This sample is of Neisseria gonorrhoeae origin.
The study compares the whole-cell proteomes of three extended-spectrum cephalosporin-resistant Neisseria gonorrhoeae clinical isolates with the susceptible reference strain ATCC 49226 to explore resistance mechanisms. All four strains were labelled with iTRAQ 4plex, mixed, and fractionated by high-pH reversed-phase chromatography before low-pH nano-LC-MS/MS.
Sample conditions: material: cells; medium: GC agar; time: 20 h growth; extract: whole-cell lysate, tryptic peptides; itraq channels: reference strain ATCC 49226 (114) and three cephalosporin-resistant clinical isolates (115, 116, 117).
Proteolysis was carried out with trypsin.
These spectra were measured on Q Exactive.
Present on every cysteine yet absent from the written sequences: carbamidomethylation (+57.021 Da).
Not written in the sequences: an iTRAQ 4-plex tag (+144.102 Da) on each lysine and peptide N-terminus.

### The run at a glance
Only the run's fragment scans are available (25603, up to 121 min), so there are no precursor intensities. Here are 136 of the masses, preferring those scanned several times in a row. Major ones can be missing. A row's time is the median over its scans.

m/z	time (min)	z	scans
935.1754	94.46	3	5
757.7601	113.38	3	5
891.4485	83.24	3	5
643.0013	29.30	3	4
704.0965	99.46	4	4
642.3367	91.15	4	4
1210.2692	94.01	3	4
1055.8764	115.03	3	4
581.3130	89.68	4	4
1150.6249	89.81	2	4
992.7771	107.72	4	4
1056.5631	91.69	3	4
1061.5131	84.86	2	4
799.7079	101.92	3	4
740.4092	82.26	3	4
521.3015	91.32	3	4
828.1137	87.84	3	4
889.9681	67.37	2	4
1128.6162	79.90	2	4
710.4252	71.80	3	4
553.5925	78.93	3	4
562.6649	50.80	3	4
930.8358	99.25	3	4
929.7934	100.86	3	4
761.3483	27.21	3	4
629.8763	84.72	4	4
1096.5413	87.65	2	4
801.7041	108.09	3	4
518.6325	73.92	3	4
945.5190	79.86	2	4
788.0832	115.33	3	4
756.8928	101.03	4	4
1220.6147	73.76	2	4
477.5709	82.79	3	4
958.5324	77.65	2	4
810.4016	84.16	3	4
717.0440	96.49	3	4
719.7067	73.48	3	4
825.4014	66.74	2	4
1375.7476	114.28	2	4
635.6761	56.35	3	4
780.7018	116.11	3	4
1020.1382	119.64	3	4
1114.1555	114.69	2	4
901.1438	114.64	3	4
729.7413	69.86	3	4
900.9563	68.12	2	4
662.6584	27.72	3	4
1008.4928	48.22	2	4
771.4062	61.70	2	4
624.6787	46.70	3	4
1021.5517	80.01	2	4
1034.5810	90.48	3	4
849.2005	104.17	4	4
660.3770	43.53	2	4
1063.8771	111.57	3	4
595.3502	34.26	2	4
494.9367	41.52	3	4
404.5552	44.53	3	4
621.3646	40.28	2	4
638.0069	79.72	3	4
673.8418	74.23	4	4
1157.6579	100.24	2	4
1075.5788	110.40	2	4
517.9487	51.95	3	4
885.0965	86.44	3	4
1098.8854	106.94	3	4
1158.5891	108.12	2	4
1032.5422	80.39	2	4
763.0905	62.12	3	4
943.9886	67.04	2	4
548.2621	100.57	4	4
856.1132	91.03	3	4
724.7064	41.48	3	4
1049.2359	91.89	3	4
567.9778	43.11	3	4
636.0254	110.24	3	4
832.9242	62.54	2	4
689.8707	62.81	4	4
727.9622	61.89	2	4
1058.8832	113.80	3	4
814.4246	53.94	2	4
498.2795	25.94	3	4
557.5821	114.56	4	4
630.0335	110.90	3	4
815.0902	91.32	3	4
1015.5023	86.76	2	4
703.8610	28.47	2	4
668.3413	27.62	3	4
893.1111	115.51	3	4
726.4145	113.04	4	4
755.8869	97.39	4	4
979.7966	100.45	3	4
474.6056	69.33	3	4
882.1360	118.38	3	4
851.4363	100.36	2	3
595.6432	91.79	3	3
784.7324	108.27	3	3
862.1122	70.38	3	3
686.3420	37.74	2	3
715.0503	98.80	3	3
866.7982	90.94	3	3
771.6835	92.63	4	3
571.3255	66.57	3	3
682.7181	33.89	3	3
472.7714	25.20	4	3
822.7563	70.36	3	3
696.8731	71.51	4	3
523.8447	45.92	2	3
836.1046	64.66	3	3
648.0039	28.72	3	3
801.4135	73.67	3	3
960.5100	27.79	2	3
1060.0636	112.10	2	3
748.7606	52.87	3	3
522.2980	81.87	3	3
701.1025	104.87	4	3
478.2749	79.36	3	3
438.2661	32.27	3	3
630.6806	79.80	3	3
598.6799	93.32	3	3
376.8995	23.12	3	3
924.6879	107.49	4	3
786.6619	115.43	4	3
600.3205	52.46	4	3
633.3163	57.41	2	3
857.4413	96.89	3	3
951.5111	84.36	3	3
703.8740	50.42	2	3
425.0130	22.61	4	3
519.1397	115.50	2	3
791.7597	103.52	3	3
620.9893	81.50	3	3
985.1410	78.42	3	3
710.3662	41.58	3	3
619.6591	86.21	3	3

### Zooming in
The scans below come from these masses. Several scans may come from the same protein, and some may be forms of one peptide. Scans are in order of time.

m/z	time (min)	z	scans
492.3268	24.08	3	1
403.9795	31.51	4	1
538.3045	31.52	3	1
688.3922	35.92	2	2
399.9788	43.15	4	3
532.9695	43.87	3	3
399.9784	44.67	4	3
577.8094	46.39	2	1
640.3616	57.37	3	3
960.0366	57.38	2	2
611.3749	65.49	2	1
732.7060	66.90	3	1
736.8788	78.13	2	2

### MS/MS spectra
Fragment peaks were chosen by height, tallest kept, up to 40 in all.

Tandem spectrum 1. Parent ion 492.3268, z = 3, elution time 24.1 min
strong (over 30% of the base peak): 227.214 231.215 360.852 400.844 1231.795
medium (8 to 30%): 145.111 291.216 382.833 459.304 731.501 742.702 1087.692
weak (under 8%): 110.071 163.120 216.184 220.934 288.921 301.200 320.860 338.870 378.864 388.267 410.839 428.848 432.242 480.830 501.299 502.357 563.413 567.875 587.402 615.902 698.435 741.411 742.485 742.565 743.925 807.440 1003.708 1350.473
Peptide: VPMKPAKK
Est. probability: 99%
Fragment matches: y1 at 291.216 | y2 at 563.413 | y4 at 731.501 | y5 at 1003.708 | y5^2 at 502.357 | y6^2 at 567.875 | y7 at 1231.795 | a1 at 216.184 | PMK internal at 501.299 | cleaved tag at 145.111

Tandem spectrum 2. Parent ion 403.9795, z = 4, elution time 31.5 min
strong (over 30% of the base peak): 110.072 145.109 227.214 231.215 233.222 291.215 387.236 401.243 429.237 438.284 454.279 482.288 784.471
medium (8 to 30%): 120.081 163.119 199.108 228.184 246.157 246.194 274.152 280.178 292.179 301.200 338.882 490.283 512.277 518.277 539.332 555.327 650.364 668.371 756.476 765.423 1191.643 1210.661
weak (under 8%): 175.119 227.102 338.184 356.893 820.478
Peptide: FHM[Oxidation]KPETFK
Est. probability: 99%
Fragment matches: y1 at 291.215 | y2 at 438.284 | y3 at 539.332 | y4 at 668.371 | y5 at 765.423 | b1 at 292.179 | b2 at 429.237 | y4-H2O at 650.364 | b3-CH4SO at 512.277 | b4-CH4SO at 784.471 | a2 at 401.243 | immonium H at 110.072 | immonium F at 120.081 | cleaved tag at 145.109

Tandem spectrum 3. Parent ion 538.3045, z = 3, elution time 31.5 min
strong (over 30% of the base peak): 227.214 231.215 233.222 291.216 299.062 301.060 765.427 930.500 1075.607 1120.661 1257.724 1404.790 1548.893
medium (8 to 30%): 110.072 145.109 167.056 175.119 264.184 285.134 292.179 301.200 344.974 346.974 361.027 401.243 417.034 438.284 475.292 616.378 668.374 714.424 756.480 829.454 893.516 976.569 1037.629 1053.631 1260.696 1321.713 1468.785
Same neutral mass as scan 2, in a different charge state and at about the same time. The peaks in common include scan 2's b1, y1, y2, y4 and y5.
Peptide: FHM[Oxidation]KPETFK
Est. probability: 90%
Fragment matches: y1 at 291.216 | y2 at 438.284 | y4 at 668.374 | y5 at 765.427 | y6 at 1037.629 | y8 at 1321.713 | b1 at 292.179 | y7-CH4SO at 1120.661 | y8-CH4SO at 1257.724 | a1 at 264.184 | a2 at 401.243 | immonium H at 110.072 | cleaved tag at 145.109

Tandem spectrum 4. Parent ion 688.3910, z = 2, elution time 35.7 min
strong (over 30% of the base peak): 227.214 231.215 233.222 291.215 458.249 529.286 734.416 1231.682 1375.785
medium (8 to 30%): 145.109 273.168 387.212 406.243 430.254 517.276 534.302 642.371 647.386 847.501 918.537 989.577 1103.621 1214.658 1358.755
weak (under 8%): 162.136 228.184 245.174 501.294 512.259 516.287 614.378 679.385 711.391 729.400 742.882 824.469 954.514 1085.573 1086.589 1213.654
Peptide: QNAAISLQDK
Est. probability: 99%
Fragment matches: y1 at 291.215 | y2 at 406.243 | y3 at 534.302 | y4 at 647.386 | y5 at 734.416 | y6 at 847.501 | y7 at 918.537 | y8 at 989.577 | y9 at 1103.621 | b1 at 273.168 | b2 at 387.212 | b3 at 458.249 | b4 at 529.286 | b5 at 642.371 | b6 at 729.400 | b9 at 1085.573 | y3-H2O at 516.287 | y3-NH3 at 517.276 | y9-NH3 at 1086.589 | b4-NH3 at 512.259 | b6-H2O at 711.391 | b7-H2O at 824.469 | a1 at 245.174 | a3 at 430.254 | a4 at 501.294 | a5 at 614.378 | precursor-H2O^2 at 679.385 | precursor at 1375.785 | cleaved tag at 145.109

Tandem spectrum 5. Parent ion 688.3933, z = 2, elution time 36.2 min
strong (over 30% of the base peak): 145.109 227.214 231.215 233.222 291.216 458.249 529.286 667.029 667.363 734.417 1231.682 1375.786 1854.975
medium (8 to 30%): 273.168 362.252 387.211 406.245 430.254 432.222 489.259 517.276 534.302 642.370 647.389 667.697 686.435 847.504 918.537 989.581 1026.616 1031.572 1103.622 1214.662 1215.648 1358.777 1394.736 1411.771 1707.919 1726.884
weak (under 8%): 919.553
The same precursor as scan 4. Recurring here: that scan's y2, y3, y4, y5, y6, y7, y8 and y9.
Peptide: QNAAISLQDK
Est. probability: 99%
Fragment matches: y1 at 291.216 | y2 at 406.245 | y3 at 534.302 | y4 at 647.389 | y5 at 734.417 | y6 at 847.504 | y7 at 918.537 | y8 at 989.581 | y9 at 1103.622 | b1 at 273.168 | b2 at 387.211 | b3 at 458.249 | b4 at 529.286 | b5 at 642.370 | y3-NH3 at 517.276 | a3 at 430.254 | precursor at 1375.786 | cleaved tag at 145.109

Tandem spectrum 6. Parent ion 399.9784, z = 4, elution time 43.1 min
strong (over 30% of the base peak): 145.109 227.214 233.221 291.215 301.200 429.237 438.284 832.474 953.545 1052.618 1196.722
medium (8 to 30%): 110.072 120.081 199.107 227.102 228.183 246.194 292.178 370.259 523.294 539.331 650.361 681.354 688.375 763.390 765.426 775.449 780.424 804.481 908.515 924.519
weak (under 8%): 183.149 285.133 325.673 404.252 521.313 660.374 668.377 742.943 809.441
Against scan 2, the neutral mass is about 16.00 Da lighter. Recurring here: that scan's b1, b2, y1, y2, y3, y4 and y5.
Peptide: FHMKPETFK
Est. probability: 99%
Fragment matches: y1 at 291.215 | y2 at 438.284 | y3 at 539.331 | y4 at 668.377 | y5 at 765.426 | b1 at 292.178 | b2 at 429.237 | b4 at 832.474 | y4-H2O at 650.361 | a4 at 804.481 | immonium H at 110.072 | immonium F at 120.081 | cleaved tag at 145.109

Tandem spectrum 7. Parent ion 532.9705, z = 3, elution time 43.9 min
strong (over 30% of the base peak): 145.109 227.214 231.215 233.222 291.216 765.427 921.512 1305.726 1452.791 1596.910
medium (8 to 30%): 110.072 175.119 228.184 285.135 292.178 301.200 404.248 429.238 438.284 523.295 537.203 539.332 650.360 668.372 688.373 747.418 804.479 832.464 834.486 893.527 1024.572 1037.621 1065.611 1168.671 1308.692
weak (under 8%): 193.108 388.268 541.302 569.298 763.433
Same neutral mass as scan 6, in a different charge state. The peaks in common include that scan's b1, b2, y1, y2, y3, y4 and y5.
Peptide: FHMKPETFK
Est. probability: 99%
Fragment matches: y1 at 291.216 | y2 at 438.284 | y3 at 539.332 | y4 at 668.372 | y5 at 765.427 | y6 at 1037.621 | y7 at 1168.671 | y8 at 1305.726 | b1 at 292.178 | b2 at 429.238 | y4-H2O at 650.360 | y5-H2O at 747.418 | HMK internal at 541.302 | immonium H at 110.072 | cleaved tag at 145.109

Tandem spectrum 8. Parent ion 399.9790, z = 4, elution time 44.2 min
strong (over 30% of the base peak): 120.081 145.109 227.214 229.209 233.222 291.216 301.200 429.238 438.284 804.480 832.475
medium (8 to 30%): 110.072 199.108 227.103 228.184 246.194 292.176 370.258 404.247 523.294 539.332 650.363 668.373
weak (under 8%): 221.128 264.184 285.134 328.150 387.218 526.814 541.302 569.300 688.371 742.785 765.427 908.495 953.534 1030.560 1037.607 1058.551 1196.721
Same precursor as scan 6. Recurring here: that scan's b1, b2, b4, y1, y2, y3, y4 and y5.
Peptide: FHMKPETFK
Est. probability: 99%
Fragment matches: y1 at 291.216 | y2 at 438.284 | y3 at 539.332 | y4 at 668.373 | y5 at 765.427 | b1 at 292.176 | b2 at 429.238 | b4 at 832.475 | y4-H2O at 650.363 | a1 at 264.184 | a4 at 804.480 | PE-CO internal at 199.108 | PE internal at 227.103 | PET internal at 328.150 | KP internal at 370.258 | MK internal at 404.247 | HMK internal at 541.302 | immonium H at 110.072 | immonium F at 120.081 | cleaved tag at 145.109

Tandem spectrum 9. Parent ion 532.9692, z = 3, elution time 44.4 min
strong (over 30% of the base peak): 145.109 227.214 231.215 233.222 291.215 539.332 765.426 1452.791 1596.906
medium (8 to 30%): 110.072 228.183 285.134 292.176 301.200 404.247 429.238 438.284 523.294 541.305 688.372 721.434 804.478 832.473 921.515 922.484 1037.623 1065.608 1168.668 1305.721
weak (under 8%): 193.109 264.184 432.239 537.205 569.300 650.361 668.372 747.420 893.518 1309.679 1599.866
Same neutral mass as scan 8, at another charge and at about the same time. Recurring here: that scan's b1, b2, b4, y1, y2, y3, y4 and y5.
Peptide: FHMKPETFK
Est. probability: 99%
Fragment matches: y1 at 291.215 | y2 at 438.284 | y3 at 539.332 | y4 at 668.372 | y5 at 765.426 | y6 at 1037.623 | y7 at 1168.668 | y8 at 1305.721 | b1 at 292.176 | b2 at 429.238 | b4 at 832.473 | y4-H2O at 650.361 | y5-H2O at 747.420 | a1 at 264.184 | a4 at 804.478 | HMK internal at 541.305 | immonium H at 110.072 | cleaved tag at 145.109

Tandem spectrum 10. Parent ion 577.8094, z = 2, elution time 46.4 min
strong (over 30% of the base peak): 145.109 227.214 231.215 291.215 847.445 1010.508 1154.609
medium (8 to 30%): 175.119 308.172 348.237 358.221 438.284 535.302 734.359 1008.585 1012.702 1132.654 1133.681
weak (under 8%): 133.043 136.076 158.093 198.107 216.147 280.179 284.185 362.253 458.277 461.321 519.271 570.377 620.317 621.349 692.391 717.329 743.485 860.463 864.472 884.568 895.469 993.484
Peptide: YLNTCLAR
Est. probability: 99%
Fragment matches: y1 at 175.119 | y4 at 519.271 | y5 at 620.317 | y6 at 734.359 | y7 at 847.445 | b1 at 308.172 | b3 at 535.302 | y1-NH3 at 158.093 | y6-NH3 at 717.329 | a1 at 280.179 | precursor at 1154.609 | immonium C(cam) at 133.043 | immonium Y at 136.076 | cleaved tag at 145.109

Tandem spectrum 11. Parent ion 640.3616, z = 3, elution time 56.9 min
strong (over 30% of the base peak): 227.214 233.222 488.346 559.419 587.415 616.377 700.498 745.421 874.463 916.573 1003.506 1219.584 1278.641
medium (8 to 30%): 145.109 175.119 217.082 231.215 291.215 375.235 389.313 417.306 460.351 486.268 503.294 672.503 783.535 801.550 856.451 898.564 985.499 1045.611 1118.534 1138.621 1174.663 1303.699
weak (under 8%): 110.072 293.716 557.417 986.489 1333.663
Peptide: KAVLTDEEELQSLR
Est. probability: 99%
Fragment matches: y1 at 175.119 | y3 at 375.235 | y4 at 503.294 | y5 at 616.377 | y6 at 745.421 | y7 at 874.463 | y8 at 1003.506 | y9 at 1118.534 | y10 at 1219.584 | b1 at 417.306 | b2 at 488.346 | b3 at 587.415 | b4 at 700.498 | b5 at 801.550 | b6 at 916.573 | b7 at 1045.611 | b8 at 1174.663 | b9 at 1303.699 | y4-NH3 at 486.268 | y7-H2O at 856.451 | y8-H2O at 985.499 | y8-NH3 at 986.489 | b5-H2O at 783.535 | b6-H2O at 898.564 | a1 at 389.313 | a2 at 460.351 | a3 at 559.419 | a4 at 672.503 | TD internal at 217.082 | cleaved tag at 145.109

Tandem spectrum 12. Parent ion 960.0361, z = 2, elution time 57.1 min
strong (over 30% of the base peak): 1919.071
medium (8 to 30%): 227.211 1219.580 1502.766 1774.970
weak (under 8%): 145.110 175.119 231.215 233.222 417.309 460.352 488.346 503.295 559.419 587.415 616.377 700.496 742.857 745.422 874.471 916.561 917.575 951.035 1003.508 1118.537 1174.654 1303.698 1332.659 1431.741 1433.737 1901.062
The same neutral mass as scan 11, in a different charge state and at about the same time. Recurring here: scan 11's y1, y4, y5, y6, y7, y8, y9 and y10.
Peptide: KAVLTDEEELQSLR
Est. probability: 99%
Fragment matches: y1 at 175.119 | y4 at 503.295 | y5 at 616.377 | y6 at 745.422 | y7 at 874.471 | y8 at 1003.508 | y9 at 1118.537 | y10 at 1219.580 | y11 at 1332.659 | y12 at 1431.741 | y13 at 1502.766 | b1 at 417.309 | b2 at 488.346 | b3 at 587.415 | b4 at 700.496 | b6 at 916.561 | b8 at 1174.654 | b9 at 1303.698 | a2 at 460.352 | a3 at 559.419 | precursor-H2O^2 at 951.035 | precursor at 1919.071 | cleaved tag at 145.110

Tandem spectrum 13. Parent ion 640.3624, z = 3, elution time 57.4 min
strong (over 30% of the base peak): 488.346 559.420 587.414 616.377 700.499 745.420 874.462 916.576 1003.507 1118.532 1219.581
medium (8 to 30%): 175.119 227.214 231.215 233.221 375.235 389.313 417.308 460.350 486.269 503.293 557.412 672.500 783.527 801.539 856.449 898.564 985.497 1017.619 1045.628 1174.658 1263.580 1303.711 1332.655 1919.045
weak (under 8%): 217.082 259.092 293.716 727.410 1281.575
Same precursor as scan 11. The peaks in common include scan 11's y3, y4, y5, y6, y7, y8, y9 and y10.
Peptide: KAVLTDEEELQSLR
Est. probability: 99%
Fragment matches: y1 at 175.119 | y3 at 375.235 | y4 at 503.293 | y5 at 616.377 | y6 at 745.420 | y7 at 874.462 | y8 at 1003.507 | y9 at 1118.532 | y10 at 1219.581 | y11 at 1332.655 | b1 at 417.308 | b2 at 488.346 | b3 at 587.414 | b4 at 700.499 | b5 at 801.539 | b6 at 916.576 | b8 at 1174.658 | b9 at 1303.711 | y4-NH3 at 486.269 | y6-H2O at 727.410 | y7-H2O at 856.449 | y8-H2O at 985.497 | b5-H2O at 783.527 | b6-H2O at 898.564 | a1 at 389.313 | a2 at 460.350 | a3 at 559.420 | a4 at 672.500 | TD internal at 217.082 | EE internal at 259.092

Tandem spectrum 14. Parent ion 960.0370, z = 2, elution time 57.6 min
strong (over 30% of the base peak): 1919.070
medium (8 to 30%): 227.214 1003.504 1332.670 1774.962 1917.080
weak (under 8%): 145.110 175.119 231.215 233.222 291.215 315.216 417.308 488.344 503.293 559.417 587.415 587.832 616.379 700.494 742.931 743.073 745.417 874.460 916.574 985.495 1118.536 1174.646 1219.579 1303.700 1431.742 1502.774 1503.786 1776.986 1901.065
The same precursor as scan 12. Recurring here: that scan's y6, y7, y8, y9, y10, y11, y12 and y13.
Peptide: KAVLTDEEELQSLR
Est. probability: 99%
Fragment matches: y1 at 175.119 | y4 at 503.293 | y5 at 616.379 | y6 at 745.417 | y7 at 874.460 | y8 at 1003.504 | y9 at 1118.536 | y10 at 1219.579 | y11 at 1332.670 | y12 at 1431.742 | y13 at 1502.774 | b1 at 417.308 | b2 at 488.344 | b3 at 587.415 | b4 at 700.494 | b6 at 916.574 | b8 at 1174.646 | b8^2 at 587.832 | b9 at 1303.700 | y8-H2O at 985.495 | a3 at 559.417 | precursor at 1919.070 | cleaved tag at 145.110 | y13+i at 1503.786

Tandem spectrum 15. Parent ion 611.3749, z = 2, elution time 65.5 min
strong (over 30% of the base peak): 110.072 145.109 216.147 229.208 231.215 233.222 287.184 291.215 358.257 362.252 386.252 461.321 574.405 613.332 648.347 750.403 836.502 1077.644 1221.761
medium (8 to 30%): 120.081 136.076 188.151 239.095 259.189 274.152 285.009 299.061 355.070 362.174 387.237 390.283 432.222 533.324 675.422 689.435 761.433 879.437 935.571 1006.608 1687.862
Peptide: AAVFDLVAK
Est. probability: 99%
Fragment matches: y1 at 291.215 | y2 at 362.252 | y3 at 461.321 | y4 at 574.405 | y5 at 689.435 | y6 at 836.502 | y7 at 935.571 | y8 at 1006.608 | b1 at 216.147 | b2 at 287.184 | b3 at 386.252 | b4 at 533.324 | b5 at 648.347 | b6 at 761.433 | a1 at 188.151 | a2 at 259.189 | a3 at 358.257 | VFD internal at 362.174 | immonium F at 120.081 | cleaved tag at 145.109

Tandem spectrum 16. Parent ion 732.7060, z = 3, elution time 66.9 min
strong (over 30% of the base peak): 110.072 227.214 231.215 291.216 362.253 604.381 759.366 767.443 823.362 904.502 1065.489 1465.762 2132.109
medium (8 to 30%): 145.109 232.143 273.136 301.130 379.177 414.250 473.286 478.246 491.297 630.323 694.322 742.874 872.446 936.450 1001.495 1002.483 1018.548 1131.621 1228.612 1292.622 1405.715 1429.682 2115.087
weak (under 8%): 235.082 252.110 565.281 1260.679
Peptide: SM[Oxidation]VSEEIELNHYLEAK
Est. probability: 99%
Fragment matches: y1 at 291.216 | y2 at 362.253 | y3 at 491.297 | y4 at 604.381 | y5 at 767.443 | y6 at 904.502 | y7 at 1018.548 | y8 at 1131.621 | y9 at 1260.679 | b1 at 232.143 | b2 at 379.177 | b3 at 478.246 | b4 at 565.281 | b5 at 694.322 | b6 at 823.362 | b7 at 936.450 | b8 at 1065.489 | b10 at 1292.622 | b11 at 1429.682 | y3-H2O at 473.286 | b3-CH4SO at 414.250 | b5-CH4SO at 630.323 | b6-CH4SO at 759.366 | b7-CH4SO at 872.446 | b8-CH4SO at 1001.495 | NH internal at 252.110 | HY-CO internal at 273.136 | HY internal at 301.130 | immonium H at 110.072 | cleaved tag at 145.109

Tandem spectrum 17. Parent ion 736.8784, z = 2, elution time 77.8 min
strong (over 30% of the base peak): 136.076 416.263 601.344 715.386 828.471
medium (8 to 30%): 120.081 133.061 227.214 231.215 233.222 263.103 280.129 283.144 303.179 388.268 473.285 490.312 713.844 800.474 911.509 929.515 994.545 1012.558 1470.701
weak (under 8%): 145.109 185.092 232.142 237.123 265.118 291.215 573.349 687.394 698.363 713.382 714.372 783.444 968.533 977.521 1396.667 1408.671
Peptide: SAIGQNITTYFN
Est. probability: 99%
Fragment matches: y1 at 133.061 | y2 at 280.129 | b1 at 232.142 | b2 at 303.179 | b3 at 416.263 | b4 at 473.285 | b5 at 601.344 | b6 at 715.386 | b7 at 828.471 | b8 at 929.515 | y2-NH3 at 263.103 | b6-NH3 at 698.363 | b8-H2O at 911.509 | b9-H2O at 1012.558 | a3 at 388.268 | a5 at 573.349 | a6 at 687.394 | a7 at 800.474 | TY-CO internal at 237.123 | TY internal at 265.118 | immonium F at 120.081 | immonium Y at 136.076 | cleaved tag at 145.109

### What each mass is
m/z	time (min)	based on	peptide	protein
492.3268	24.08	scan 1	VPMKPAKK	lutB
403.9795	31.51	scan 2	FHM[Oxidation]KPETFK	lutB
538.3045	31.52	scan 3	FHM[Oxidation]KPETFK	lutB
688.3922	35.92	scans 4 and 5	QNAAISLQDK	lutB
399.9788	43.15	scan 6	FHMKPETFK	lutB
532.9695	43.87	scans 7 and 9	FHMKPETFK	lutB
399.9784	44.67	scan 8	FHMKPETFK	lutB
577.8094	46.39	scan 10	YLNTCLAR	recC
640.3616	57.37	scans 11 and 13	KAVLTDEEELQSLR	lutB
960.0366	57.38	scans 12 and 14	KAVLTDEEELQSLR	lutB
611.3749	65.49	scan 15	AAVFDLVAK	recC
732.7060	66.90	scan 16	SM[Oxidation]VSEEIELNHYLEAK	lutB
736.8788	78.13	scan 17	SAIGQNITTYFN	lutB

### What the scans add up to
- Scans 1, 2, 3, 4, 5, 6, 7, 8, 9, 11, 12, 13, 14, 16 and 17: 6 peptides of (Fe-S)-binding protein (lutB, A0A6L2UUD6). These scans cover residues 8-26, 44-57, 119-134, 266-277 and 461-468 of its 484 residues.
- Scans 10 and 15: 2 peptides of RecBCD enzyme subunit RecC (recC, A0AB74EEK8). These scans cover residues 45-52 and 643-651 of its 1068 residues.